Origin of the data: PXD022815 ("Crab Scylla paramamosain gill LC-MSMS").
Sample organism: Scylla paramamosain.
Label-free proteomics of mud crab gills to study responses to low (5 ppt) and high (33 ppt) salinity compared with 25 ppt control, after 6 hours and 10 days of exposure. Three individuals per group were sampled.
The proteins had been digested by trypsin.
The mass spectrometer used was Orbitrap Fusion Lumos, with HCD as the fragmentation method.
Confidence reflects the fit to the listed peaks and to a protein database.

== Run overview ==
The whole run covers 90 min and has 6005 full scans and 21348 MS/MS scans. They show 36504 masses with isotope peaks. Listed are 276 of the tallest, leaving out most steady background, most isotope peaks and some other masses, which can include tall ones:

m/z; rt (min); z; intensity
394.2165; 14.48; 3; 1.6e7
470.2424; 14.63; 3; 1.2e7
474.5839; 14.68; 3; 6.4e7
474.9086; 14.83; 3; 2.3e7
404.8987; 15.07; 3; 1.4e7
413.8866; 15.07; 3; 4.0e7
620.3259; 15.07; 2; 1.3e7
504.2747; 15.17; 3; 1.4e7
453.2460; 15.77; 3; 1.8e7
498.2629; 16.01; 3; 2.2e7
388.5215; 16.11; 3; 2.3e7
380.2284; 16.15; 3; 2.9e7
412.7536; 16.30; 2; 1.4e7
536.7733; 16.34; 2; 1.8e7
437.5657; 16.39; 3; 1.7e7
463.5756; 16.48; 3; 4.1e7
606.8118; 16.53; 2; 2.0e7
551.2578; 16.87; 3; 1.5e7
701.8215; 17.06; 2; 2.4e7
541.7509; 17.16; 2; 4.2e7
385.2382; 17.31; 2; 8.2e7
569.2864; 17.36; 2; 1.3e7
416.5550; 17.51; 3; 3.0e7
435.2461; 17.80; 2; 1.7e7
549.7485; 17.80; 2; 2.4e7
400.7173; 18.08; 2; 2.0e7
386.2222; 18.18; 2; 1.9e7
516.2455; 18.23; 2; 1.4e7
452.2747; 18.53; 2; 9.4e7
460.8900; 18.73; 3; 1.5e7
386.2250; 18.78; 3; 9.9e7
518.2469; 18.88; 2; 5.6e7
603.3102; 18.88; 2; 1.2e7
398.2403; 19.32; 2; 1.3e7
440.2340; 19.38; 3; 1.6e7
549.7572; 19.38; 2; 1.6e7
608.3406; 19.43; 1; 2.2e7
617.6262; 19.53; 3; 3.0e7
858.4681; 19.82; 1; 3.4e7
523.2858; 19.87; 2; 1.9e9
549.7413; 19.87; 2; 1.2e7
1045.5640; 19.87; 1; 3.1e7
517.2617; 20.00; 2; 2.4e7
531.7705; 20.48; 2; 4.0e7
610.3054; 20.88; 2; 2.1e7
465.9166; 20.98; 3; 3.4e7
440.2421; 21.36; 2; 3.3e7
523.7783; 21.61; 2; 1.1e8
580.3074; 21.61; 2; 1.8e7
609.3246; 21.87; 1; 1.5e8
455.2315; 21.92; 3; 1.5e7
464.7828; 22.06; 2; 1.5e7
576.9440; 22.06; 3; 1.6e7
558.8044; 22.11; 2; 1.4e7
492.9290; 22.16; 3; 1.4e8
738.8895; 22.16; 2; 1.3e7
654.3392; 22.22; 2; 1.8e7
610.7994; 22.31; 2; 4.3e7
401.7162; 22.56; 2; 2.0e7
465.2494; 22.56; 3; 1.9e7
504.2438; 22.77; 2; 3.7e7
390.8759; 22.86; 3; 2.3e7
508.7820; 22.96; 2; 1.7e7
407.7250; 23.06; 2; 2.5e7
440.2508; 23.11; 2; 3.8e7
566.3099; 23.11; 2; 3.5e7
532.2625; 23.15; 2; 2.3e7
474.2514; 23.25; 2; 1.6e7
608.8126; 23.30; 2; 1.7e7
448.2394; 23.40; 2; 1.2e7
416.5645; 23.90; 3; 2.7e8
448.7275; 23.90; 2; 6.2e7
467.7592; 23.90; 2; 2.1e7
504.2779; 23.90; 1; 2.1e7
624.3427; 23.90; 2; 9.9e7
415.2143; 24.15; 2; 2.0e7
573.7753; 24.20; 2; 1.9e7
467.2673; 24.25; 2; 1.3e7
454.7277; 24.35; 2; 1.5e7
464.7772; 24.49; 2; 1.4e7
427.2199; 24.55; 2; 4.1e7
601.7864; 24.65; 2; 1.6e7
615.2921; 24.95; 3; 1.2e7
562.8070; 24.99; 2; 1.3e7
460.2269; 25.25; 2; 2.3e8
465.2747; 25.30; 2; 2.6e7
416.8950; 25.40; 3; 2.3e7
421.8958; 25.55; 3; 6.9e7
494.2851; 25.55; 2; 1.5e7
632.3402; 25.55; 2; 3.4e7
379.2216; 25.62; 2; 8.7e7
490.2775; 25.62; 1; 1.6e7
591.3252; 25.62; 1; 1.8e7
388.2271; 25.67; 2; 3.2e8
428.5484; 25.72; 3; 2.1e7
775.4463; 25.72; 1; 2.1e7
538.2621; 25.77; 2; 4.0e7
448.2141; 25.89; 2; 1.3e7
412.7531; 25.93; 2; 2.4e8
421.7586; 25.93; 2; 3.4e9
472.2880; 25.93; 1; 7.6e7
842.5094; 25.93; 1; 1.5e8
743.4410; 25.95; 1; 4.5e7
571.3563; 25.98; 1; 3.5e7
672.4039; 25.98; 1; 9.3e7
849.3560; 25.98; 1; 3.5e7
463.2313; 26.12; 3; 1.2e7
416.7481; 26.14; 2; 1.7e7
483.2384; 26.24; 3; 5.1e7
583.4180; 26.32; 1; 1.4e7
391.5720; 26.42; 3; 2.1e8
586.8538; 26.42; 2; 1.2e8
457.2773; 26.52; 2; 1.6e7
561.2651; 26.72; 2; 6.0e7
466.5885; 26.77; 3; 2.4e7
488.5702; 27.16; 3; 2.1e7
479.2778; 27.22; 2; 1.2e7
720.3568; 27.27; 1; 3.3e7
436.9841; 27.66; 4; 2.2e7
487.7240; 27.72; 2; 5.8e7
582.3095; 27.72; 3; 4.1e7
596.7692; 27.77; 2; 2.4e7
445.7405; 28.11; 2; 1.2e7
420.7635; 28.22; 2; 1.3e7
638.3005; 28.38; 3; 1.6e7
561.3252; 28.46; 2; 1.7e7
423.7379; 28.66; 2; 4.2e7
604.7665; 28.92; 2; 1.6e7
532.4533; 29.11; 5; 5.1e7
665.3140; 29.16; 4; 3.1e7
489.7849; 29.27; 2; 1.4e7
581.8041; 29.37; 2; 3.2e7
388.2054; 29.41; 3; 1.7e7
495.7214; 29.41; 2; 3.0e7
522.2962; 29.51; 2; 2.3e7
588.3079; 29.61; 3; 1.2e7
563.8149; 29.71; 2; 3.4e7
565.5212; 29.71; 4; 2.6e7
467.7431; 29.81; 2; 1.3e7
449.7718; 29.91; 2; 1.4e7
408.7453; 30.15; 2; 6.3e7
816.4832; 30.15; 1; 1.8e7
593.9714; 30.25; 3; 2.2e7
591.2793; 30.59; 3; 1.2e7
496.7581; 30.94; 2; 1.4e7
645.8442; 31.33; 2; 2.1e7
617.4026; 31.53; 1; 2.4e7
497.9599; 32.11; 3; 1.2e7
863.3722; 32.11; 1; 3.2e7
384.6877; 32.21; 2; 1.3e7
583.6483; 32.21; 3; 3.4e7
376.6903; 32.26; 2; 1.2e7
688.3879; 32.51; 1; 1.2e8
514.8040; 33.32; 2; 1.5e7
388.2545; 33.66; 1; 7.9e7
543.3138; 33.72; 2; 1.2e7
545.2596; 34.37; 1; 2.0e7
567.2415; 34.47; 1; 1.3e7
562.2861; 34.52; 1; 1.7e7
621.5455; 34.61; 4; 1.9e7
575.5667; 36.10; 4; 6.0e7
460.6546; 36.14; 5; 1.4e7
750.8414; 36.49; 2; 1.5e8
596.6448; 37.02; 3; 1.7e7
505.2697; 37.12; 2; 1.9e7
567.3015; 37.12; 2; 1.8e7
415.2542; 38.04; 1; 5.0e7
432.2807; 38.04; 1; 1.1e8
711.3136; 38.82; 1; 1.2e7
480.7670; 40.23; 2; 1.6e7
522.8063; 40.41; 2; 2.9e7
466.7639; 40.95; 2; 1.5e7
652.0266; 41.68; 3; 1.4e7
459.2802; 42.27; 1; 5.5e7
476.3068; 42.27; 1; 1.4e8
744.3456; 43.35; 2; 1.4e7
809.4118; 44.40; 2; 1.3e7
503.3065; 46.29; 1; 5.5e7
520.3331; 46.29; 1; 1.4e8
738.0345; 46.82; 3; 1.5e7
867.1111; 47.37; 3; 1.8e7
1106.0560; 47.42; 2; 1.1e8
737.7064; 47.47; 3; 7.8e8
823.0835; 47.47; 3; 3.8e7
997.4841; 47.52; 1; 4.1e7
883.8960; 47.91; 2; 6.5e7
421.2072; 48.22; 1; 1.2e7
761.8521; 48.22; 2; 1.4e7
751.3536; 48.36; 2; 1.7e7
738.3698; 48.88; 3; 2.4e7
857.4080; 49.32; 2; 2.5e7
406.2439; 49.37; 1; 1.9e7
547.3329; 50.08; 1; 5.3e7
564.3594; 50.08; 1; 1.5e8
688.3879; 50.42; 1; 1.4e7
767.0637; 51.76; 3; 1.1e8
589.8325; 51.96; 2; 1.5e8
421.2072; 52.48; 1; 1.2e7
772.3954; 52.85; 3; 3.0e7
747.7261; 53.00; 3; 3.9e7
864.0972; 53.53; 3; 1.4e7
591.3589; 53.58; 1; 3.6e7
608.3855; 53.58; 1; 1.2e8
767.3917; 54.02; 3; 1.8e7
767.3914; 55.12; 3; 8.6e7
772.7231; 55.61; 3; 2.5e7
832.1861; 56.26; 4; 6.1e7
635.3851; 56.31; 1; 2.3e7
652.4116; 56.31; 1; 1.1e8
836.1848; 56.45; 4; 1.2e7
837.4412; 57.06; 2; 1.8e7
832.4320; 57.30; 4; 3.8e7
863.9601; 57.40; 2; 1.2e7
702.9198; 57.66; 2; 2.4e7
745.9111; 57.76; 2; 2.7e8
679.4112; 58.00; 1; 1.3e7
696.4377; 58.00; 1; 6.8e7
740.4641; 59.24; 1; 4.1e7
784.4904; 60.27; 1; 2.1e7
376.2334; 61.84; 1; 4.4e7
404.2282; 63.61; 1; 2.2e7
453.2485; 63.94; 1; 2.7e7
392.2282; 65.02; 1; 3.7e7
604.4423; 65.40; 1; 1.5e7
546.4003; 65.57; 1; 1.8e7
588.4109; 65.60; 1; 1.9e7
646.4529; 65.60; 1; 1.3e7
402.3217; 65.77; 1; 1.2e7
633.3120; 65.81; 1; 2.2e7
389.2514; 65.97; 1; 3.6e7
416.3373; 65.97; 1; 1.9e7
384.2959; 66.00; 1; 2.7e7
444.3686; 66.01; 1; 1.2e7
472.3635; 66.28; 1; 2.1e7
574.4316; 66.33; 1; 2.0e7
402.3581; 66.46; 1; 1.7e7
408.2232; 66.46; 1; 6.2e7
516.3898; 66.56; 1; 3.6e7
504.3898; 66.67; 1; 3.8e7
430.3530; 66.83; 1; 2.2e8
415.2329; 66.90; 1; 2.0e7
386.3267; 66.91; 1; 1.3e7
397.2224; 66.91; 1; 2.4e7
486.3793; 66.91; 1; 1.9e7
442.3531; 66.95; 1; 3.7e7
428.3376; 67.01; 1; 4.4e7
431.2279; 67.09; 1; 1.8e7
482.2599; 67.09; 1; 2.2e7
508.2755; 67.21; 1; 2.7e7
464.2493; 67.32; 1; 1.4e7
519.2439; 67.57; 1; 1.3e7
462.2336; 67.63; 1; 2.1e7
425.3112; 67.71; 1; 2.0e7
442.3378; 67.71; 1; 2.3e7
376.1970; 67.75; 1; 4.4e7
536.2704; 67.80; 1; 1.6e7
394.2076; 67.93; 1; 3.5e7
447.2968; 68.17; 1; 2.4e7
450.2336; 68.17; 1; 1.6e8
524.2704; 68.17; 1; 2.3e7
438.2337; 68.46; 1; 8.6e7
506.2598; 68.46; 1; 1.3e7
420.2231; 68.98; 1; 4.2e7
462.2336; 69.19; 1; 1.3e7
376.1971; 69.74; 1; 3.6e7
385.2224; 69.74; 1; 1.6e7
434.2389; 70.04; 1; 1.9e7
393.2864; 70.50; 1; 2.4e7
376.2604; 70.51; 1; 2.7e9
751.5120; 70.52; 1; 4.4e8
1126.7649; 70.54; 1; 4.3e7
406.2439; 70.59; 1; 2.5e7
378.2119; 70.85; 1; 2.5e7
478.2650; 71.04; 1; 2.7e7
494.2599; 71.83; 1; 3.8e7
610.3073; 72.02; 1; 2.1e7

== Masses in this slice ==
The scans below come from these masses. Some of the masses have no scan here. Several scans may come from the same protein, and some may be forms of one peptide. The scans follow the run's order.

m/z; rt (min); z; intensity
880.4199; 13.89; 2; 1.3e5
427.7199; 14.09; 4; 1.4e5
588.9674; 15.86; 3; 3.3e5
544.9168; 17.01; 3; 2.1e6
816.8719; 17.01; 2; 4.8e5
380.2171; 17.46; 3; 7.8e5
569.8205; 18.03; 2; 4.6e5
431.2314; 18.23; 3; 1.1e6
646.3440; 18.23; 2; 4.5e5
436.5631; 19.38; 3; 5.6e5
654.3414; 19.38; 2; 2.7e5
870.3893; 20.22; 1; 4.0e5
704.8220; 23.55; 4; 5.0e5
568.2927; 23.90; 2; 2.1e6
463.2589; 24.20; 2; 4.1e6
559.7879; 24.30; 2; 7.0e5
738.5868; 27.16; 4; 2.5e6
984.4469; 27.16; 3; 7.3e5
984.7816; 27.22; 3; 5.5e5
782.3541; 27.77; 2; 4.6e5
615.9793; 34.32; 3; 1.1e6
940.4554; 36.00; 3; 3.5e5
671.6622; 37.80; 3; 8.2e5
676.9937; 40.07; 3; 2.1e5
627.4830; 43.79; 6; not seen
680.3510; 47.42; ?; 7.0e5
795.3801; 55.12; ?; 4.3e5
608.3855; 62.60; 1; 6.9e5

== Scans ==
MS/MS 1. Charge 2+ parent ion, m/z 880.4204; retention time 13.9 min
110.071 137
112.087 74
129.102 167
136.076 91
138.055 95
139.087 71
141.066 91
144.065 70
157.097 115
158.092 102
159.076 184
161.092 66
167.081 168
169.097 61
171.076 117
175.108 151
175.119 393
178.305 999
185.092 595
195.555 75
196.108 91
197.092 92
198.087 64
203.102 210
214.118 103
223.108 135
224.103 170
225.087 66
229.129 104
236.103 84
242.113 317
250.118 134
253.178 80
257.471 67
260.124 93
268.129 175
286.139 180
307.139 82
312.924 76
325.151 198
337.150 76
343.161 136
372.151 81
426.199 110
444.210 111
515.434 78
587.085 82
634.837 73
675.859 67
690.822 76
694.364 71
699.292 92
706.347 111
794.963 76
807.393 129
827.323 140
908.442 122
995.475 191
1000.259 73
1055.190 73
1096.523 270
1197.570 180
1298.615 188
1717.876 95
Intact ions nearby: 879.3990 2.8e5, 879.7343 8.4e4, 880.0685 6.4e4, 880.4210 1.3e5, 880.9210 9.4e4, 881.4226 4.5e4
Call: GTTTTTTTSTTSSGSAAAR
Estimated confidence: 0.99
Close rivals: none
Peaks accounted for: 112.09 is imm(R-NH3), 141.07 is b2-H2O, 158.09 is y1-NH3, 159.08 is b2, 175.12 is y1, 214.12 is internal AAA, 229.13 is y2-NH3, 242.11 is b3-H2O, 260.12 is b3, 343.16 is b4-H2O, 444.21 is b5-H2O, 706.35 is y8, 807.39 is y9, 908.44 is y10, 995.48 is y11, 1096.52 is y12, 1197.57 is y13, 1298.62 is y14

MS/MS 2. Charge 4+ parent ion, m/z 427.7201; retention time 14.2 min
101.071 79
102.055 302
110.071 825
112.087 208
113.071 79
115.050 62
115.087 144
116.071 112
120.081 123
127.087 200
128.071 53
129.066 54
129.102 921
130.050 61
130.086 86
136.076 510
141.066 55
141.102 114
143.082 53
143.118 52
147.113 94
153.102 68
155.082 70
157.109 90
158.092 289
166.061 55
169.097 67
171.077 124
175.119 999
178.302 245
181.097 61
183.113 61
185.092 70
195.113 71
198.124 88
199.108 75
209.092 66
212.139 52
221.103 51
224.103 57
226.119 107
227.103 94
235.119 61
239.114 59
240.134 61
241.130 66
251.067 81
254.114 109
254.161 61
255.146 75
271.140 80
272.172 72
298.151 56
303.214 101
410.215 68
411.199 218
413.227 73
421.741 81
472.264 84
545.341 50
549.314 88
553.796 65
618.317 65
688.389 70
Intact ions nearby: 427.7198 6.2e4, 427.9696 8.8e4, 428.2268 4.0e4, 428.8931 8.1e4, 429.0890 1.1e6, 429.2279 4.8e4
Call: TKGGEEYTHRQVFR
Estimated confidence: 0.90
Close rivals: none
Peaks accounted for: 101.07 is imm(Q), 102.06 is imm(E), 110.07 is imm(H), 112.09 is imm(R-NH3), 120.08 is imm(F), 136.08 is imm(Y), 157.11 is y1-H2O, 158.09 is y1-NH3, 175.12 is y1, 212.14 is b2-H2O, 413.23 is y6-NH3++, 421.74 is y6++, 472.26 is y7++, 549.31 is y4, 553.80 is y8++, 618.32 is y9++, 688.39 is y5-NH3

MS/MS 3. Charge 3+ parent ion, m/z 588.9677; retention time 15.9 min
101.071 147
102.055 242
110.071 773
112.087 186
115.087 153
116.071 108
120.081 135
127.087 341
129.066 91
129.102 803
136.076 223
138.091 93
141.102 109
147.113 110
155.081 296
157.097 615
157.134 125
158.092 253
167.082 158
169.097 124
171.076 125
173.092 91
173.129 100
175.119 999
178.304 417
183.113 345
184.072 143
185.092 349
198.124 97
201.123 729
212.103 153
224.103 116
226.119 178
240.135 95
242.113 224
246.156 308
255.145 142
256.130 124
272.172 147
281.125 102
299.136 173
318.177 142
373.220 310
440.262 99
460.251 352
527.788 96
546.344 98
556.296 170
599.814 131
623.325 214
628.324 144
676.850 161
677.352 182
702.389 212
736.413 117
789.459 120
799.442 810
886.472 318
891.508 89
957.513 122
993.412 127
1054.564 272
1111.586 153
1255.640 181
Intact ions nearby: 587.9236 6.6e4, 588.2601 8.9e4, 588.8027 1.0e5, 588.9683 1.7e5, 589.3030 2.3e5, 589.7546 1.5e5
Call: EVPSPGSGPASPNKSPTR
Estimated confidence: 0.98
Close rivals: none
Peaks accounted for: 102.06 is a1, 112.09 is imm(R-NH3), 158.09 is y1-NH3, 175.12 is y1, 201.12 is a2, 224.10 is internal SPG-H2O, 226.12 is internal GPA, 242.11 is internal SPG, 256.13 is internal PAS, 281.13 is internal SPN-H2O, 299.14 is internal SPN, 373.22 is y3, 460.25 is y4, 527.79 is y10++, 556.30 is y11++, 599.81 is y12++, 628.32 is y13++, 676.85 is y14++, 677.35 is y14++ 13C, 702.39 is y6, 799.44 is y7, 886.47 is y8, 957.51 is y9, 1054.56 is y10, 1111.59 is y11, 1255.64 is y13

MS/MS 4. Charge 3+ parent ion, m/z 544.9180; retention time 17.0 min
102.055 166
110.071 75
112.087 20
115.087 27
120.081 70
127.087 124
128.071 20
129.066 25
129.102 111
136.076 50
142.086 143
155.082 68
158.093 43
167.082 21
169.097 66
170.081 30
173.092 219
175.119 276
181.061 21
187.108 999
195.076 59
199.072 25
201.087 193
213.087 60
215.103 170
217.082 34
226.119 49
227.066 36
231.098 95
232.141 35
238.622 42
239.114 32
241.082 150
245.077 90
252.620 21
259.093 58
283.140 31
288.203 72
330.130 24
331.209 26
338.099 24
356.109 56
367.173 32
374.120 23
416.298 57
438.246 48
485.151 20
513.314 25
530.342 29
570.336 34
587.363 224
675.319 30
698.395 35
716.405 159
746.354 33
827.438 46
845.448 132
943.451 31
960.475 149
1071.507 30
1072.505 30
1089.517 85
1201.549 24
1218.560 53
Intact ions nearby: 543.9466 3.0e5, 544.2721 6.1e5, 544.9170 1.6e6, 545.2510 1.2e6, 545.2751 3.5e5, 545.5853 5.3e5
Call: DVAEEEDEEGNKIR
Estimated confidence: 0.99
Close rivals: none
Peaks accounted for: 102.06 is imm(E), 112.09 is imm(R-NH3), 158.09 is y1-NH3, 173.09 is internal AE-CO, 175.12 is y1, 187.11 is a2, 201.09 is internal AE, 215.10 is b2, 217.08 is internal ED-CO, 227.07 is internal ED-H2O, 231.10 is internal EE-CO, 241.08 is internal EE-H2O, 245.08 is internal ED, 259.09 is internal EE, 288.20 is y2, 330.13 is internal AEE, 356.11 is internal EED-H2O, 374.12 is internal EED, 416.30 is y3, 513.31 is y4-NH3, 530.34 is y4, 570.34 is y5-NH3, 587.36 is y5, 698.40 is y6-H2O, 716.41 is y6, 827.44 is y7-H2O, 845.45 is y7, 943.45 is y8-NH3, 960.48 is y8, 1071.51 is y9-H2O, 1072.51 is y9-H2O 13C, 1089.52 is y9, 1218.56 is y10

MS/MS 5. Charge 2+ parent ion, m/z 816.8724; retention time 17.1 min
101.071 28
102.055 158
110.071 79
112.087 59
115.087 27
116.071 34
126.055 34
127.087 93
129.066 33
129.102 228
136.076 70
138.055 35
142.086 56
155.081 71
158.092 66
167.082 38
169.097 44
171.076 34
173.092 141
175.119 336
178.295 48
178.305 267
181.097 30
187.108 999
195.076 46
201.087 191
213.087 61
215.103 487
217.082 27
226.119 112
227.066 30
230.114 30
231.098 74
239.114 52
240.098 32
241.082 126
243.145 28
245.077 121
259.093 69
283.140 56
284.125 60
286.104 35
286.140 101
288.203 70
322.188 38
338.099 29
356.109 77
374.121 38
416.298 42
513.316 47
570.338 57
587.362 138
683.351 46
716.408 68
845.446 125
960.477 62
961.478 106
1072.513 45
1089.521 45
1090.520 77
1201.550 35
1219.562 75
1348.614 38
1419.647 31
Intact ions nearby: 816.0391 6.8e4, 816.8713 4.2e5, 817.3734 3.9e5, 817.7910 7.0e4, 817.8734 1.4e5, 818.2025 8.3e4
Same neutral mass as scan 4, at another charge and at about the same time. Recurring here: scan 4's y1, y2, y3, y5, y6, y7, y8 and y9.
Call: DVAEEEDEEGNKIR
Estimated confidence: 0.99
Close rivals: none
Peaks accounted for: 102.06 is imm(E), 112.09 is imm(R-NH3), 158.09 is y1-NH3, 173.09 is internal AE-CO, 175.12 is y1, 187.11 is a2, 201.09 is internal AE, 215.10 is b2, 217.08 is internal ED-CO, 227.07 is internal ED-H2O, 231.10 is internal EE-CO, 241.08 is internal EE-H2O, 243.15 is internal NK, 245.08 is internal ED, 259.09 is internal EE, 286.14 is b3, 288.20 is y2, 356.11 is internal EED-H2O, 374.12 is internal EED, 416.30 is y3, 513.32 is y4-NH3, 570.34 is y5-NH3, 587.36 is y5, 716.41 is y6, 845.45 is y7, 960.48 is y8, 1089.52 is y9

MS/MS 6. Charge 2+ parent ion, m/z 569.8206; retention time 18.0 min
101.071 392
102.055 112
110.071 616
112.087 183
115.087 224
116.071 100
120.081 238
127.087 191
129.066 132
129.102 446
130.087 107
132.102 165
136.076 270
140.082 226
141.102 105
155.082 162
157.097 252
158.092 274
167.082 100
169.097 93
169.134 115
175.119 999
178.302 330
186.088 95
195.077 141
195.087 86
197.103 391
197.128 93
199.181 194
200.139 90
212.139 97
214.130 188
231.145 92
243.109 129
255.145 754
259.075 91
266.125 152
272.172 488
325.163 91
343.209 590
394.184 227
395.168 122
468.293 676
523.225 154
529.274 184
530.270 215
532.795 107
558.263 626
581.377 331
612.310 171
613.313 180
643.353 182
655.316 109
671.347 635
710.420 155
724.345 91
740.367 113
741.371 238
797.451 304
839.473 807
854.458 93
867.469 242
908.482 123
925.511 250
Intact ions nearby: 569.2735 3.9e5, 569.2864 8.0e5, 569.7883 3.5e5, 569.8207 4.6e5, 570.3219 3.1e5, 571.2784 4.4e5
Call: GRQSEIPVPR
Estimated confidence: 0.99
Close rivals: none
Peaks accounted for: 101.07 is imm(Q), 102.06 is imm(E), 112.09 is imm(R-NH3), 158.09 is y1-NH3, 169.13 is internal PV-CO, 175.12 is y1, 197.10 is b2-NH3, 197.13 is internal PV, 214.13 is b2, 255.15 is y2-NH3, 272.17 is y2, 325.16 is b3-NH3, 468.29 is y4, 530.27 is a5, 532.80 is y9-NH3++, 558.26 is b5, 581.38 is y5, 643.35 is a6, 671.35 is b6, 710.42 is y6, 797.45 is y7, 839.47 is a8, 867.47 is b8, 908.48 is y8-NH3, 925.51 is y8

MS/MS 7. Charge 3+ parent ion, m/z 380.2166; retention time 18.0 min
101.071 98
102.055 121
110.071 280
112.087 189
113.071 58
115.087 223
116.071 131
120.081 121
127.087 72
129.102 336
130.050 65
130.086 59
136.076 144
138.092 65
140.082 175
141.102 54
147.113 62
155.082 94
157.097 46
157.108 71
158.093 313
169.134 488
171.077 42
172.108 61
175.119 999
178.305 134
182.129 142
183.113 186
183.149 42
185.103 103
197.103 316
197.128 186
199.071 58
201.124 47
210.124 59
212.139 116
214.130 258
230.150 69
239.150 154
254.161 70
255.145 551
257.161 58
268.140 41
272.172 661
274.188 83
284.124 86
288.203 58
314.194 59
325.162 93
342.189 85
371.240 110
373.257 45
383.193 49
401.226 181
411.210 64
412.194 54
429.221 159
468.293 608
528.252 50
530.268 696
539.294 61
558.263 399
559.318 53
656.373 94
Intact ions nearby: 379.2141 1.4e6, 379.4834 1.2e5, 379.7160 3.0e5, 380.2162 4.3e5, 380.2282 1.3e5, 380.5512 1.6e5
Same neutral mass as scan 6, at another charge and at about the same time. The peaks in common include scan 6's b2, b5, y1, y2 and y4.
Call: GRQSEIPVPR
Estimated confidence: 0.99
Close rivals: none
Peaks accounted for: 101.07 is imm(Q), 102.06 is imm(E), 112.09 is imm(R-NH3), 157.11 is y1-H2O, 158.09 is y1-NH3, 169.13 is internal PV-CO, 175.12 is y1, 197.10 is b2-NH3, 197.13 is internal PV, 214.13 is b2, 254.16 is y2-H2O, 255.15 is y2-NH3, 272.17 is y2, 314.19 is a3, 325.16 is b3-NH3, 342.19 is b3, 371.24 is y3, 401.23 is a4, 411.21 is b4-H2O, 412.19 is b4-NH3, 429.22 is b4, 468.29 is y4, 530.27 is a5, 558.26 is b5

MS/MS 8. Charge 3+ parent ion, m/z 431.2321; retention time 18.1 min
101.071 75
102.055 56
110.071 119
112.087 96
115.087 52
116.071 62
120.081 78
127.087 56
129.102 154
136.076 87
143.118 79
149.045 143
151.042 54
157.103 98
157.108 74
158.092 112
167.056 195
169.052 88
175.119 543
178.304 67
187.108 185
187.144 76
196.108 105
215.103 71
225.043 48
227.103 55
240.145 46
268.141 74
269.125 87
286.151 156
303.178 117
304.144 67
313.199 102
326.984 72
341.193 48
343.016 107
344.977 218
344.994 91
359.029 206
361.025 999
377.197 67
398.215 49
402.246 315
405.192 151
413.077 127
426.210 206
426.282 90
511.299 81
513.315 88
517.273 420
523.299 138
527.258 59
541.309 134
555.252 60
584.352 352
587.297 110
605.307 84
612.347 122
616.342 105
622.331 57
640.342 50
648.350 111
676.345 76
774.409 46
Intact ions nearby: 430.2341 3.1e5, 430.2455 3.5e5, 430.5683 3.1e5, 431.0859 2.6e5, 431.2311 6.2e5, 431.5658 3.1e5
Call: RM(ox)TLSAVDVQR
Estimated confidence: 0.99
Close rivals: none
Peaks accounted for: 101.07 is imm(Q), 112.09 is imm(R-NH3), 157.11 is y1-H2O, 158.09 is y1-NH3, 175.12 is y1, 240.15 is b2-CH4SO, 286.15 is y2-NH3, 303.18 is y2, 304.14 is b2, 341.19 is b3-CH4SO, 377.20 is a3, 402.25 is y3, 405.19 is b3, 517.27 is y4, 541.31 is b5-CH4SO, 587.30 is b5-H2O, 605.31 is b5, 612.35 is b6-CH4SO, 616.34 is y5, 648.35 is a6, 676.35 is b6, 774.41 is y7

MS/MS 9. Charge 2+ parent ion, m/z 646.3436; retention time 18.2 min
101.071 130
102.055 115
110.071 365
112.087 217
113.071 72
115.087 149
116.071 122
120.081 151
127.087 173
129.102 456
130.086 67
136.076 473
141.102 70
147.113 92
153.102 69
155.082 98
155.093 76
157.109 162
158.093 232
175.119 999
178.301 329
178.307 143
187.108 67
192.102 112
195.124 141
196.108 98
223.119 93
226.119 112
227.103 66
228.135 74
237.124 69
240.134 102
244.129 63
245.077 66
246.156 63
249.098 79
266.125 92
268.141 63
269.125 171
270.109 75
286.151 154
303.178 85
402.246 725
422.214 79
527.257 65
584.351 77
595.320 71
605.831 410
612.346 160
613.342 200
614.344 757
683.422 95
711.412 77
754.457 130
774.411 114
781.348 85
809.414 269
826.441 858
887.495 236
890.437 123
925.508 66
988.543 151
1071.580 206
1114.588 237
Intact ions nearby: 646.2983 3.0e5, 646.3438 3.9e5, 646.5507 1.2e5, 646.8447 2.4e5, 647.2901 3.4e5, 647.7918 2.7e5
Same neutral mass as scan 8, at another charge and at about the same time. Recurring here: scan 8's y1, y2, y3 and y7.
Call: RM(ox)TLSAVDVQR
Estimated confidence: 0.99
Close rivals: none
Peaks accounted for: 101.07 is imm(Q), 112.09 is imm(R-NH3), 157.11 is y1-H2O, 158.09 is y1-NH3, 175.12 is y1, 286.15 is y2-NH3, 303.18 is y2, 402.25 is y3, 612.35 is b6-CH4SO, 614.34 is precursor-CH4SO++, 711.41 is b7-CH4SO, 774.41 is y7, 826.44 is b8-CH4SO, 887.50 is y8, 890.44 is b8, 925.51 is b9-CH4SO, 988.54 is y9, 1071.58 is y10-CH4SO

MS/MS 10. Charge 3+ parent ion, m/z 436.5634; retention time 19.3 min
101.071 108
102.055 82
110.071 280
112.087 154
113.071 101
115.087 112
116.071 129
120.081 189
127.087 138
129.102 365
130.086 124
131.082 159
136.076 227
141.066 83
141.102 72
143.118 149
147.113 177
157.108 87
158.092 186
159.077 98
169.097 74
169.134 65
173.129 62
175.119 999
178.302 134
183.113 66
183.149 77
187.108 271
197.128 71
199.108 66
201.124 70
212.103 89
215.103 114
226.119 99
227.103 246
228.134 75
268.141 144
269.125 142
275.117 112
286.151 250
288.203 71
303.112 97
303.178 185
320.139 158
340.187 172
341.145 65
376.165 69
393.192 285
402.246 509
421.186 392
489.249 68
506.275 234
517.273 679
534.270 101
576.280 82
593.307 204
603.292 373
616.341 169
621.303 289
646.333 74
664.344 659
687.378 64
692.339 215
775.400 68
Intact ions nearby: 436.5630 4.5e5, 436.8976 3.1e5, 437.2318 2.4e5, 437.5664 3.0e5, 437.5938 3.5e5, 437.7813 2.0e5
Compared with scan 8, the neutral mass is about 15.99 Da heavier. Recurring here: scan 8's y1, y2, y3, y4 and y5. Shifted by that mass: that scan's b2 to 320.14, b3 to 421.19, b5 to 621.30, b6 to 692.34.
Call: RM(diox)TLSAVDVQR
Estimated confidence: 0.90
Close rivals: none
Peaks accounted for: 101.07 is imm(Q), 112.09 is imm(R-NH3), 131.08 is internal SA-CO, 141.07 is internal SA-H2O, 157.11 is y1-H2O, 158.09 is y1-NH3, 159.08 is internal SA, 173.13 is internal LS-CO, 175.12 is y1, 183.11 is internal LS-H2O, 187.11 is internal VD-CO, 201.12 is internal LS, 215.10 is internal VD, 228.13 is internal VQ, 286.15 is y2-NH3, 303.11 is b2-NH3, 303.18 is y2, 320.14 is b2, 393.19 is a3, 402.25 is y3, 421.19 is b3, 506.28 is a4, 517.27 is y4, 534.27 is b4, 593.31 is a5, 603.29 is b5-H2O, 616.34 is y5, 621.30 is b5, 664.34 is a6, 687.38 is y6, 692.34 is b6

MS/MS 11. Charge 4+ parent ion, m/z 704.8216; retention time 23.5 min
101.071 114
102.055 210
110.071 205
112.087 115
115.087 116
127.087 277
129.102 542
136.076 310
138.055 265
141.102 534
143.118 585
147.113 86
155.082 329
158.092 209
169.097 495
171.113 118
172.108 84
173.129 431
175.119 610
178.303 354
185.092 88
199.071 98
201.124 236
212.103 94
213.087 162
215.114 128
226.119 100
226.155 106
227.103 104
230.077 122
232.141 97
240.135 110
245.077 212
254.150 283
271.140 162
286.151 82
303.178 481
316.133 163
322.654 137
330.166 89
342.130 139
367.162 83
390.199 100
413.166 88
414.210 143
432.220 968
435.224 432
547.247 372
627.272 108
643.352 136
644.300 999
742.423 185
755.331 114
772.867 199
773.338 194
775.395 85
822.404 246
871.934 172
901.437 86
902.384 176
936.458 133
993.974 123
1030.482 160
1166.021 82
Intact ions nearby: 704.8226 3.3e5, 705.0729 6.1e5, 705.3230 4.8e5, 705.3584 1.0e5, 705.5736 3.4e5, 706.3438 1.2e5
Call: GLPAM(ox)DNDDEVVTRQEKEEPDEAGR
Estimated confidence: 0.99
Close rivals: none
Peaks accounted for: 101.07 is imm(Q), 102.06 is imm(E), 112.09 is imm(R-NH3), 141.10 is internal PA-CO, 143.12 is a2, 158.09 is y1-NH3, 169.10 is internal PA, 171.11 is b2, 173.13 is internal VT-CO, 175.12 is y1, 185.09 is internal PD-CO, 201.12 is internal VT, 213.09 is internal PD, 215.11 is y2-NH3, 227.10 is internal EP, 230.08 is internal DN, 232.14 is y2, 245.08 is internal DE, 286.15 is y3-NH3, 303.18 is y3, 316.13 is internal PAM(ox), 322.65 is y6++, 342.13 is internal EPD, 413.17 is internal PDEA, 414.21 is y4-H2O, 432.22 is y4, 547.25 is y5, 627.27 is y6-NH3, 644.30 is y6, 755.33 is y7-H2O, 772.87 is y13++, 773.34 is y7, 822.40 is y14++, 871.93 is y15++, 902.38 is y8, 936.46 is y16++, 993.97 is y17++, 1030.48 is y9, 1166.02 is y20++

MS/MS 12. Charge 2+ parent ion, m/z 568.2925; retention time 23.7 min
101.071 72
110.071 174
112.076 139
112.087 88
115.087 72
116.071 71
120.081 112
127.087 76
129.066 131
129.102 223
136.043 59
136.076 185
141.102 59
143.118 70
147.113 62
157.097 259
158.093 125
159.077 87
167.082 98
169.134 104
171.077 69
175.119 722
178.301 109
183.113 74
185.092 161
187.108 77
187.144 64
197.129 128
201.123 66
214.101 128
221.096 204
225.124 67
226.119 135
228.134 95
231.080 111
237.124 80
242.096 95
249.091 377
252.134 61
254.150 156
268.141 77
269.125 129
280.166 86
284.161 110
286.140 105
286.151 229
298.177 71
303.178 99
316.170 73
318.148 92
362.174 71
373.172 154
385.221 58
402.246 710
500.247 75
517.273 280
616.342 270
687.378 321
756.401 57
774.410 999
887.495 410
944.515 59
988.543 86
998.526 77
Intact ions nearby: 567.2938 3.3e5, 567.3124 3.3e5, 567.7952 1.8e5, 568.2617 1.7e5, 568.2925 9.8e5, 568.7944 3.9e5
Relative to scan 9, this peptide measures about 156.10 Da lighter. Shared peaks include scan 9's y1, y2, y3, y7, y8 and y9.
Call: M(ox)TLSAVDVQR
Estimated confidence: 0.99
Close rivals: none
Peaks accounted for: 101.07 is imm(Q), 112.09 is imm(R-NH3), 158.09 is y1-NH3, 159.08 is internal SA, 175.12 is y1, 183.11 is internal LS-H2O, 185.09 is b2-CH4SO, 201.12 is internal LS, 221.10 is a2, 228.13 is internal VQ, 231.08 is b2-H2O, 249.09 is b2, 286.14 is internal AVD, 286.15 is y2-NH3, 298.18 is b3-CH4SO, 303.18 is y2, 362.17 is b3, 373.17 is internal SAVD, 385.22 is y3-NH3, 402.25 is y3, 500.25 is y4-NH3, 517.27 is y4, 616.34 is y5, 687.38 is y6, 756.40 is y7-H2O, 774.41 is y7, 887.50 is y8, 988.54 is y9

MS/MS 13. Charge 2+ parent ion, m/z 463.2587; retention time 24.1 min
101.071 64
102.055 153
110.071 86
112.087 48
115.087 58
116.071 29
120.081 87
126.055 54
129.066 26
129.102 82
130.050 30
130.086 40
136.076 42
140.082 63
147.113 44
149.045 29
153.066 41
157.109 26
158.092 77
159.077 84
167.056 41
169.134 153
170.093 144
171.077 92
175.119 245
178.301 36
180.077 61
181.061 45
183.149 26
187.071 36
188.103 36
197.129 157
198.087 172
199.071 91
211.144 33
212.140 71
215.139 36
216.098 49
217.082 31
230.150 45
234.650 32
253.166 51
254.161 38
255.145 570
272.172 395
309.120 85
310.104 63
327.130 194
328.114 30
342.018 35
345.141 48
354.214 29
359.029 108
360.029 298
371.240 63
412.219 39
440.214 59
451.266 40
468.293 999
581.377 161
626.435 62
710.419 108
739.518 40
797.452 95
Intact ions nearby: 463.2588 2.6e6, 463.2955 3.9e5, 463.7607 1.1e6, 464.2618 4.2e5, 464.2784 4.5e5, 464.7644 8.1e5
Relative to scan 6, this peptide measures about 213.12 Da lighter. The peaks in common include scan 6's y1, y2, y4, y5, y6 and y7. Shifted by that mass: scan 6's b5 to 345.14 (b3 here).
Call: QSEIPVPR
Estimated confidence: 0.99
Close rivals: none
Peaks accounted for: 101.07 is a1, 102.06 is imm(E), 112.09 is imm(R-NH3), 157.11 is y1-H2O, 158.09 is y1-NH3, 169.13 is internal PV-CO, 175.12 is y1, 183.15 is internal IP-CO, 188.10 is a2, 197.13 is internal PV, 198.09 is b2-H2O, 199.07 is b2-NH3, 211.14 is internal IP, 216.10 is b2, 217.08 is internal SE, 234.65 is y4++, 254.16 is y2-H2O, 255.15 is y2-NH3, 272.17 is y2, 327.13 is b3-H2O, 328.11 is b3-NH3, 345.14 is b3, 354.21 is y3-NH3, 371.24 is y3, 440.21 is b4-H2O, 451.27 is y4-NH3, 468.29 is y4, 581.38 is y5, 710.42 is y6, 797.45 is y7

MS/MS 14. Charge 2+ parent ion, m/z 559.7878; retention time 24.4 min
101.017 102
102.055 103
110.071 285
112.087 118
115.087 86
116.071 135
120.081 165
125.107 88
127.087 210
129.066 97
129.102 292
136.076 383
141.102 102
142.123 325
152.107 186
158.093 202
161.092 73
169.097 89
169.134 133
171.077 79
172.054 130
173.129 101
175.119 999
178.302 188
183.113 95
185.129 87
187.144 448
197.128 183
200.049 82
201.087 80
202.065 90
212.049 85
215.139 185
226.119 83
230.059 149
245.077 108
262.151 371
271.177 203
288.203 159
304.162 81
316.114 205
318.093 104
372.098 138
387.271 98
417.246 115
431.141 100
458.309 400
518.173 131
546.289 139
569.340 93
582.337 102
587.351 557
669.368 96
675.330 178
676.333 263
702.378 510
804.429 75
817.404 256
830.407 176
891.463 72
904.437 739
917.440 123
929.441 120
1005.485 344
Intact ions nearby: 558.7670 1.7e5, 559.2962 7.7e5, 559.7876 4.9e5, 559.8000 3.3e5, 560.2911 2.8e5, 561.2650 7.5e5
Call: LTSDDEAVLR
Estimated confidence: 0.99
Close rivals: none
Peaks accounted for: 102.06 is imm(E), 112.09 is imm(R-NH3), 158.09 is y1-NH3, 175.12 is y1, 187.14 is a2, 197.13 is b2-H2O, 201.09 is internal EA, 215.14 is b2, 245.08 is internal DE, 271.18 is y2-NH3, 288.20 is y2, 316.11 is internal DEA, 318.09 is internal SDD, 387.27 is y3, 431.14 is internal DDEA, 458.31 is y4, 569.34 is y5-H2O, 587.35 is y5, 702.38 is y6, 817.40 is y7, 904.44 is y8, 1005.49 is y9

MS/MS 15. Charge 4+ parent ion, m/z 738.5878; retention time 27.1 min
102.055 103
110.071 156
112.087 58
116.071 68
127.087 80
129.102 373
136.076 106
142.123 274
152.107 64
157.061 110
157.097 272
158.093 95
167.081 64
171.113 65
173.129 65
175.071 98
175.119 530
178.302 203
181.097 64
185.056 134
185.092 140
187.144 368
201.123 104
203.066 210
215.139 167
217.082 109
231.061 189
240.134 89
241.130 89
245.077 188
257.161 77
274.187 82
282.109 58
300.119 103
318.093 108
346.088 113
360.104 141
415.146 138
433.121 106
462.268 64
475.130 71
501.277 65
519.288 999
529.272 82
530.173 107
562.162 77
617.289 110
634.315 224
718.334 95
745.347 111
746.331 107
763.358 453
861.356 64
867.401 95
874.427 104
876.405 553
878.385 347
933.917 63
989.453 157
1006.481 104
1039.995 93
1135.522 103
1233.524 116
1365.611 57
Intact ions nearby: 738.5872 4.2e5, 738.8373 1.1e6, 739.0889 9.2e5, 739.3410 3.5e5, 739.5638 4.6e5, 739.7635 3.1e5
Call: ITPSDDDEVLDTRETEEKDEDGSTVR
Estimated confidence: 0.99
Close rivals: none
Peaks accounted for: 102.06 is imm(E), 112.09 is imm(R-NH3), 157.10 is internal PS-CO, 158.09 is y1-NH3, 167.08 is internal PS-H2O, 173.13 is internal TV-CO, 175.07 is internal SD-CO, 175.12 is y1, 185.06 is internal SD-H2O, 185.09 is internal PS, 187.14 is a2, 201.12 is internal TV, 203.07 is internal SD, 215.14 is b2, 217.08 is internal DT, 231.06 is internal DD, 245.08 is internal DE, 257.16 is y2-NH3, 274.19 is y2, 282.11 is internal PSD-H2O, 300.12 is internal PSD, 318.09 is internal SDD, 346.09 is internal DDD, 360.10 is internal DDE, 415.15 is internal PSDD, 433.12 is internal SDDD, 462.27 is y4, 475.13 is internal DDDE, 501.28 is y5-H2O, 519.29 is y5, 530.17 is internal PSDDD, 617.29 is y6-NH3, 634.32 is y6, 745.35 is y7-H2O, 746.33 is y7-NH3, 763.36 is y7, 861.36 is y8-NH3, 867.40 is y15-H2O++, 876.41 is y15++, 878.39 is y8, 933.92 is y16++, 989.45 is y9-NH3, 1006.48 is y9, 1040.00 is y18++, 1135.52 is y10, 1365.61 is y12

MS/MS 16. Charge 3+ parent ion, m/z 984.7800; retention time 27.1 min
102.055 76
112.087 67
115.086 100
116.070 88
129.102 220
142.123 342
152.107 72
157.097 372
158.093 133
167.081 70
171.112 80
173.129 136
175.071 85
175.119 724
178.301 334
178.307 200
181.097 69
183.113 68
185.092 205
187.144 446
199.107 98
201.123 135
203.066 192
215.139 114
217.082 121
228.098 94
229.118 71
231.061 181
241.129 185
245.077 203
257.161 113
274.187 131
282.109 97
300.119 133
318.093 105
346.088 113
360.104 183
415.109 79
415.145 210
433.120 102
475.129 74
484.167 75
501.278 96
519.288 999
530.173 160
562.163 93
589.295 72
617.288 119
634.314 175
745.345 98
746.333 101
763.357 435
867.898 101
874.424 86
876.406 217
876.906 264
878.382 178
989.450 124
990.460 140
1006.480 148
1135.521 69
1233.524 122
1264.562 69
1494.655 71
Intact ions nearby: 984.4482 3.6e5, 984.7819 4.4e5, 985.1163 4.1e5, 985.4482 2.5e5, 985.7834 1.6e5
Call: ITPSDDDEVLDTRETEEKDEDGSTVR selected as M+1
Estimated confidence: 0.99
Close rivals: none
Peaks accounted for: 102.06 is imm(E), 112.09 is imm(R-NH3), 157.10 is internal PS-CO, 158.09 is y1-NH3, 167.08 is internal PS-H2O, 171.11 is internal TP-CO, 173.13 is internal TV-CO, 175.07 is internal SD-CO, 175.12 is y1, 181.10 is internal TP-H2O, 183.11 is internal TV-H2O, 185.09 is internal PS, 187.14 is a2, 199.11 is internal TP, 201.12 is internal TV, 203.07 is internal SD, 215.14 is b2, 217.08 is internal DT, 229.12 is internal EV, 231.06 is internal DD, 245.08 is internal DE, 257.16 is y2-NH3, 274.19 is y2, 282.11 is internal PSD-H2O, 300.12 is internal PSD, 318.09 is internal SDD, 346.09 is internal DDD, 360.10 is internal DDE, 415.15 is internal PSDD, 433.12 is internal SDDD, 475.13 is internal DDDE, 501.28 is y5-H2O, 519.29 is y5, 530.17 is internal PSDDD, 617.29 is y6-NH3, 634.31 is y6, 745.35 is y7-H2O, 746.33 is y7-NH3, 763.36 is y7, 867.90 is y15-NH3++, 876.41 is y15++, 876.91 is y15++ 13C, 878.38 is y8, 989.45 is y9-NH3, 990.46 is y17++, 1006.48 is y9, 1135.52 is y10, 1264.56 is y11, 1494.66 is y13

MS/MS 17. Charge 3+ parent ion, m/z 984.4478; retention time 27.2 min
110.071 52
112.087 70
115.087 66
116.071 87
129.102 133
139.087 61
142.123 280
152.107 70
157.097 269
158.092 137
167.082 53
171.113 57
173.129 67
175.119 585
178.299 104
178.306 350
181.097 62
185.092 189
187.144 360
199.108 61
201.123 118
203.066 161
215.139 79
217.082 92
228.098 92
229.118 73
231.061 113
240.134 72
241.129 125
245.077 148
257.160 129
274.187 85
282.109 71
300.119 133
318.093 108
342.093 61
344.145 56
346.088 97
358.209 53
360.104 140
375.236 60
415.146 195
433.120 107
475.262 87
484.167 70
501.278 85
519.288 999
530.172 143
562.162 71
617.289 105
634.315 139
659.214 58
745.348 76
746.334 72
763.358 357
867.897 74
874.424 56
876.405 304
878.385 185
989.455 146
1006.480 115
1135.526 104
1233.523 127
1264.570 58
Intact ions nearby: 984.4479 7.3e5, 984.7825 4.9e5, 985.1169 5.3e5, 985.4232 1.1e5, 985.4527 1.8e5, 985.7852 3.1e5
Same neutral mass as scan 15, at another charge and at about the same time. Recurring here: that scan's y2, y5, y6, y7, y8, y9, y10 and y15++.
Call: ITPSDDDEVLDTRETEEKDEDGSTVR
Estimated confidence: 0.90
Close rivals: none
Peaks accounted for: 112.09 is imm(R-NH3), 157.10 is internal PS-CO, 158.09 is y1-NH3, 167.08 is internal PS-H2O, 171.11 is internal TP-CO, 173.13 is internal TV-CO, 175.12 is y1, 181.10 is internal TP-H2O, 185.09 is internal PS, 187.14 is a2, 199.11 is internal TP, 201.12 is internal TV, 203.07 is internal SD, 215.14 is b2, 217.08 is internal DT, 229.12 is internal EV, 231.06 is internal DD, 245.08 is internal DE, 257.16 is y2-NH3, 274.19 is y2, 282.11 is internal PSD-H2O, 300.12 is internal PSD, 318.09 is internal SDD, 342.09 is internal DDE-H2O, 344.15 is internal DEV, 346.09 is internal DDD, 358.21 is y3-NH3, 360.10 is internal DDE, 375.24 is y3, 415.15 is internal PSDD, 433.12 is internal SDDD, 501.28 is y5-H2O, 519.29 is y5, 530.17 is internal PSDDD, 617.29 is y6-NH3, 634.32 is y6, 659.21 is internal PSDDDE, 745.35 is y7-H2O, 746.33 is y7-NH3, 763.36 is y7, 867.90 is y15-NH3++, 876.41 is y15++, 878.39 is y8, 989.46 is y9-NH3, 1006.48 is y9, 1135.53 is y10, 1264.57 is y11

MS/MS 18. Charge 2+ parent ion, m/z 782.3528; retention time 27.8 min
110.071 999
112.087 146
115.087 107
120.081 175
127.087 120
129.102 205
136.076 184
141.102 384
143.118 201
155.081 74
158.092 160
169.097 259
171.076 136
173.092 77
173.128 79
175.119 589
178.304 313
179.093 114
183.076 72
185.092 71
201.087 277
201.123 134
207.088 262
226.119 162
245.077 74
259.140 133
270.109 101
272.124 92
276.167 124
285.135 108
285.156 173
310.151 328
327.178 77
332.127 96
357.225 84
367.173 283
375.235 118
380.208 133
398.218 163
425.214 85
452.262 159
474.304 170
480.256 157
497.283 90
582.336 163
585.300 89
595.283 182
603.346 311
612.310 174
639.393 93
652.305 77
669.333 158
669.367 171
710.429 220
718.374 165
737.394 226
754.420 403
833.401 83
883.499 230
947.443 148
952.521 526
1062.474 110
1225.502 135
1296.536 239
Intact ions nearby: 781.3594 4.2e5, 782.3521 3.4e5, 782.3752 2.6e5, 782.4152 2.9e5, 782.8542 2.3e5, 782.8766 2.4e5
Call: GLPAM(diox)DNDDEVVTR
Estimated confidence: 0.90
Close rivals: none
Peaks accounted for: 112.09 is imm(R-NH3), 143.12 is a2, 158.09 is y1-NH3, 175.12 is y1, 259.14 is y2-NH3, 276.17 is y2, 332.13 is internal PAM(diox), 357.23 is y3-H2O, 375.24 is y3, 474.30 is y4, 603.35 is y5, 718.37 is y6, 833.40 is y7, 947.44 is y8, 1062.47 is y9, 1225.50 is y10, 1296.54 is y11

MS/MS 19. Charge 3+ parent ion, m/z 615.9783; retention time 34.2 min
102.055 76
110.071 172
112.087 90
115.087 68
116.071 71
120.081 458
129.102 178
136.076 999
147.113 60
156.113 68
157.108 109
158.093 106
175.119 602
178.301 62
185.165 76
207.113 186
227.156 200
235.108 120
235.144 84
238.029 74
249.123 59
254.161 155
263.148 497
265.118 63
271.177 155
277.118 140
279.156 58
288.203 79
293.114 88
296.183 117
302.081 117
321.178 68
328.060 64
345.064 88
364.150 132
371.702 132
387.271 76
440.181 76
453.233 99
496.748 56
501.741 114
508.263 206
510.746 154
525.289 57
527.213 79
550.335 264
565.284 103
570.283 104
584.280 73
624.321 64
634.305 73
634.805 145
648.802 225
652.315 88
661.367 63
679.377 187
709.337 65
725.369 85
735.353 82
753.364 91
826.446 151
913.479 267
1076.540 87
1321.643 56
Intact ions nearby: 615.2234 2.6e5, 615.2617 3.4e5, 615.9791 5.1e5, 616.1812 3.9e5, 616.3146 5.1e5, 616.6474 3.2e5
Call: RRPDGSTYSFEYVIR
Estimated confidence: 0.99
Close rivals: none
Peaks accounted for: 102.06 is imm(E), 112.09 is imm(R-NH3), 120.08 is imm(F), 136.08 is imm(Y), 157.11 is b2++, 158.09 is y1-NH3, 175.12 is y1, 207.11 is internal SF-CO, 235.11 is internal SF, 249.12 is internal FE-CO, 254.16 is internal RP, 263.15 is b4++, 265.12 is internal TY, 271.18 is y2-NH3, 277.12 is internal FE, 288.20 is y2, 293.11 is internal EY, 296.18 is b2-NH3, 364.15 is internal SFE, 387.27 is y3, 440.18 is internal FEY, 501.74 is b9-H2O++, 508.26 is b4-NH3, 510.75 is b9++, 525.29 is b4, 527.21 is internal YSFE, 550.34 is y4, 565.28 is b5-NH3, 584.28 is b10++, 648.80 is b11++, 652.32 is b6-NH3, 661.37 is y5-H2O, 679.38 is y5, 753.36 is b7-NH3, 826.45 is y6, 913.48 is y7, 1076.54 is y8, 1321.64 is y11

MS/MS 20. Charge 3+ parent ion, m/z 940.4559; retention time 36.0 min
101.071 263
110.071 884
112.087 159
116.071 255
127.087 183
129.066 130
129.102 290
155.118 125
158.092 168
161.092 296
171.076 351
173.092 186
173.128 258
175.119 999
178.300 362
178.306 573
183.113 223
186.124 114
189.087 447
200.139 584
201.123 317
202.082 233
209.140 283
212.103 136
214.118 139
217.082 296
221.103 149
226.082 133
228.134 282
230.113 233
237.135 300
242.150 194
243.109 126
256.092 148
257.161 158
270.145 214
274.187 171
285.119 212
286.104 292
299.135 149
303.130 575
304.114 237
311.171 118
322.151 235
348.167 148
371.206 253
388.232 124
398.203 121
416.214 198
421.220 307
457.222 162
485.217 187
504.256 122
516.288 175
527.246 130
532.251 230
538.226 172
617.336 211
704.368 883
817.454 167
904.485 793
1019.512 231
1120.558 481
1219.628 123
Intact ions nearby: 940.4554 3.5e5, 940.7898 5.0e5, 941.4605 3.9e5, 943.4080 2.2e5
Call: TSNIQVTM(ox)HVEGDTAVTDSISTQNVR
Estimated confidence: 0.99
Close rivals: none
Peaks accounted for: 101.07 is imm(Q), 110.07 is imm(H), 112.09 is imm(R-NH3), 158.09 is y1-NH3, 161.09 is a2, 171.08 is b2-H2O, 173.09 is internal TA, 173.13 is internal VT-CO, 175.12 is y1, 183.11 is internal VT-H2O, 186.12 is internal NV-CO, 189.09 is b2, 200.14 is internal NI-CO, 201.12 is internal VT, 202.08 is internal SN, 209.14 is internal HV-CO, 212.10 is internal TQ-H2O, 214.12 is internal NV, 217.08 is internal DT, 228.13 is internal NI, 230.11 is internal TQ, 237.14 is internal HV, 242.15 is internal IQ, 243.11 is internal QN, 257.16 is y2-NH3, 274.19 is y2, 285.12 is b3-H2O, 286.10 is b3-NH3, 303.13 is b3, 304.11 is internal TDS, 371.21 is y3-NH3, 388.23 is y3, 398.20 is b4-H2O, 416.21 is b4, 485.22 is internal VTM(ox)H, 516.29 is y4, 527.25 is b5-NH3, 617.34 is y5, 704.37 is y6, 817.45 is y7, 904.49 is y8, 1019.51 is y9, 1120.56 is y10, 1219.63 is y11

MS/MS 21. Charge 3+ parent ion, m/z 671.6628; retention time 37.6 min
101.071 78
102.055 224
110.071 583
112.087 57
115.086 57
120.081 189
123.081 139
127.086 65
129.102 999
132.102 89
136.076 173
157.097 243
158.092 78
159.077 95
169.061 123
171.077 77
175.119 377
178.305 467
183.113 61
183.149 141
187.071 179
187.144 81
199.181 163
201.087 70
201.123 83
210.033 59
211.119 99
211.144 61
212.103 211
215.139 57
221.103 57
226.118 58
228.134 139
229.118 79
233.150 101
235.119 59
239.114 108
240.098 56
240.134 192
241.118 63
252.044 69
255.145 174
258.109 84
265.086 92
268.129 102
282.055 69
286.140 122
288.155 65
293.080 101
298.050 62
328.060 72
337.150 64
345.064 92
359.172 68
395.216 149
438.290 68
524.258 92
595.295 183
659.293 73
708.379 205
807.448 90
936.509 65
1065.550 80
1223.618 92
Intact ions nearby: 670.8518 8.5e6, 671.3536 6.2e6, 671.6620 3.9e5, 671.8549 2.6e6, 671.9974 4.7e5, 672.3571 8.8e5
Call: GVEGVEGVSAEQVIAEHM(ox)R
Estimated confidence: 0.60
Close rivals: none
Peaks accounted for: 101.07 is imm(Q), 102.06 is imm(E), 110.07 is imm(H), 112.09 is imm(R-NH3), 129.10 is a2, 157.10 is b2, 158.09 is y1-NH3, 175.12 is y1, 268.13 is b3-H2O, 286.14 is b3, 395.22 is y3-CH4SO, 524.26 is y4-CH4SO, 595.30 is y5-CH4SO, 659.29 is y5, 708.38 is y6-CH4SO, 807.45 is y7-CH4SO

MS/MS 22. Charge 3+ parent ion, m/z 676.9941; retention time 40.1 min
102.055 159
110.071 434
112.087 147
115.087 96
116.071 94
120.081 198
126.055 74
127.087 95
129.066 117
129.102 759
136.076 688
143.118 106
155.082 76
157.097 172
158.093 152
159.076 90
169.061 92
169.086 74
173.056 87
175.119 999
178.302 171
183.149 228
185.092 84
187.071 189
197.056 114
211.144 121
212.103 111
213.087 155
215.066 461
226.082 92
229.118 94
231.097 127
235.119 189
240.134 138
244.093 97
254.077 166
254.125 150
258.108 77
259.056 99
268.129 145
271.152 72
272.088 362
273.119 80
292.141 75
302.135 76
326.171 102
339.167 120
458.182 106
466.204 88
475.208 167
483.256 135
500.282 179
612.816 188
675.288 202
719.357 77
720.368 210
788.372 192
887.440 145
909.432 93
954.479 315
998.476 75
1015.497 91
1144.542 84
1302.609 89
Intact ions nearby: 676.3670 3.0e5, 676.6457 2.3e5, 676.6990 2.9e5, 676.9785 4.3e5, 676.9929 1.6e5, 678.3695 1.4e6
Call: GVEGVEGVSAEQVIAEHM(diox)R
Estimated confidence: 0.85
Close rivals: none
Peaks accounted for: 102.06 is imm(E), 110.07 is imm(H), 112.09 is imm(R-NH3), 129.10 is a2, 157.10 is b2, 158.09 is y1-NH3, 175.12 is y1, 268.13 is b3-H2O, 458.18 is y3-NH3, 475.21 is y3, 675.29 is y5, 788.37 is y6, 887.44 is y7, 998.48 is y8-NH3, 1015.50 is y8, 1144.54 is y9, 1302.61 is y11

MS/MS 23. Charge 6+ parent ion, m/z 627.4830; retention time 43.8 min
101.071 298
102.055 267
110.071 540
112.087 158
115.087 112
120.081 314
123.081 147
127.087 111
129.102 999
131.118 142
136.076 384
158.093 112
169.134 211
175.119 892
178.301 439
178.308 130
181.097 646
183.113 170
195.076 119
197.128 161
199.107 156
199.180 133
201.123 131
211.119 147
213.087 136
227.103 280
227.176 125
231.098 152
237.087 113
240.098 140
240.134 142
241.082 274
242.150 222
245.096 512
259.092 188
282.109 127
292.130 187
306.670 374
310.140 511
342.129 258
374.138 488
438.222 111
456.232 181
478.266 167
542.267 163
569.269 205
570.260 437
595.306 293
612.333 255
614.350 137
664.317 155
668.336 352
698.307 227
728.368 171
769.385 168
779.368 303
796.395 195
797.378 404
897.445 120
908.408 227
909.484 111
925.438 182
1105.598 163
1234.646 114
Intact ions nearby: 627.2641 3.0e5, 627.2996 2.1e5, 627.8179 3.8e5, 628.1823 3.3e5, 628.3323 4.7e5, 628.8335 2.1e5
Call: M(ox)PEPVLQVARPEDEVLQEEVKEETLQDGSHRR
Estimated confidence: 0.90
Close rivals: none
Peaks accounted for: 101.07 is imm(Q), 102.06 is imm(E), 110.07 is imm(H), 112.09 is imm(R-NH3), 158.09 is y1-NH3, 175.12 is y1, 181.10 is b2-CH4SO, 245.10 is b2, 306.67 is y5++, 310.14 is b3-CH4SO, 342.13 is internal PED, 374.14 is b3, 438.22 is internal GSHR, 542.27 is a5, 570.26 is b5, 595.31 is y5-NH3, 612.33 is y5, 664.32 is y11++, 728.37 is y12++, 769.39 is y13-NH3++

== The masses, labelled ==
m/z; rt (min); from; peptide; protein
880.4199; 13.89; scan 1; GTTTTTTTSTTSSGSAAAR; Calponin-homology (CH) domain-containing protein (A0AAW0SWZ8)
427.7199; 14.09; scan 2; TKGGEEYTHRQVFR; Calponin-homology (CH) domain-containing protein (A0AAW0SWZ8)
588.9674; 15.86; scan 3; EVPSPGSGPASPNKSPTR; Calponin-homology (CH) domain-containing protein (A0AAW0SWZ8)
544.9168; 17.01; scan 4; DVAEEEDEEGNKIR; Calponin-homology (CH) domain-containing protein (A0AAW0SWZ8)
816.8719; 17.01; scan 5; DVAEEEDEEGNKIR; Calponin-homology (CH) domain-containing protein (A0AAW0SWZ8)
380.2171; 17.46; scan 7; GRQSEIPVPR; Calponin-homology (CH) domain-containing protein (A0AAW0SWZ8)
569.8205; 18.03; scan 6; GRQSEIPVPR; Calponin-homology (CH) domain-containing protein (A0AAW0SWZ8)
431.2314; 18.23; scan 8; RM(ox)TLSAVDVQR; Calponin-homology (CH) domain-containing protein (A0AAW0SWZ8)
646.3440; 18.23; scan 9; RM(ox)TLSAVDVQR; Calponin-homology (CH) domain-containing protein (A0AAW0SWZ8)
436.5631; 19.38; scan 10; RM(diox)TLSAVDVQR; Calponin-homology (CH) domain-containing protein (A0AAW0SWZ8)
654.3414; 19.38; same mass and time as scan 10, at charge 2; RM(diox)TLSAVDVQR; Calponin-homology (CH) domain-containing protein (A0AAW0SWZ8)
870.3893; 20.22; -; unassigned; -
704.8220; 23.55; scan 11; GLPAM(ox)DNDDEVVTRQEKEEPDEAGR; Calponin-homology (CH) domain-containing protein (A0AAW0SWZ8)
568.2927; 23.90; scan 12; M(ox)TLSAVDVQR; Calponin-homology (CH) domain-containing protein (A0AAW0SWZ8)
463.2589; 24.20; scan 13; QSEIPVPR; Calponin-homology (CH) domain-containing protein (A0AAW0SWZ8)
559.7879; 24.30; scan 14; LTSDDEAVLR; Calponin-homology (CH) domain-containing protein (A0AAW0SWZ8)
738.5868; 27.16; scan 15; ITPSDDDEVLDTRETEEKDEDGSTVR; Calponin-homology (CH) domain-containing protein (A0AAW0SWZ8)
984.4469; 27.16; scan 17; ITPSDDDEVLDTRETEEKDEDGSTVR; Calponin-homology (CH) domain-containing protein (A0AAW0SWZ8)
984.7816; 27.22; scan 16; ITPSDDDEVLDTRETEEKDEDGSTVR selected as M+1; Calponin-homology (CH) domain-containing protein (A0AAW0SWZ8)
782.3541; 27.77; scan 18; GLPAM(diox)DNDDEVVTR; Calponin-homology (CH) domain-containing protein (A0AAW0SWZ8)
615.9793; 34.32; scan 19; RRPDGSTYSFEYVIR; Calponin-homology (CH) domain-containing protein (A0AAW0SWZ8)
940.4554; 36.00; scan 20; TSNIQVTM(ox)HVEGDTAVTDSISTQNVR; Calponin-homology (CH) domain-containing protein (A0AAW0SWZ8)
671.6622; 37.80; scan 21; GVEGVEGVSAEQVIAEHM(ox)R (uncertain); Calponin-homology (CH) domain-containing protein (A0AAW0SWZ8), if the peptide is right
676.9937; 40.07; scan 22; GVEGVEGVSAEQVIAEHM(diox)R; Calponin-homology (CH) domain-containing protein (A0AAW0SWZ8)
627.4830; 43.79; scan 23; M(ox)PEPVLQVARPEDEVLQEEVKEETLQDGSHRR; Calponin-homology (CH) domain-containing protein (A0AAW0SWZ8)
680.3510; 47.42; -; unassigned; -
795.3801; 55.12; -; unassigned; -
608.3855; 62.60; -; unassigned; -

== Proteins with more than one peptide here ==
- Scans 1, 2, 3, 4, 5, 6, 7, 8, 9, 10, 11, 12, 13, 14, 15, 16, 17, 18, 19, 20, 22 and 23: 16 peptides of Calponin-homology (CH) domain-containing protein (O3P69_019218, A0AAW0SWZ8). These scans cover residues 92-117, 125-143, 224-233, 281-290, 349-366, 372-390, 492-505, 594-619, 627-640, 643-678, 688-702 and 774-805 of its 3357 residues. Scan 21 may belong here too.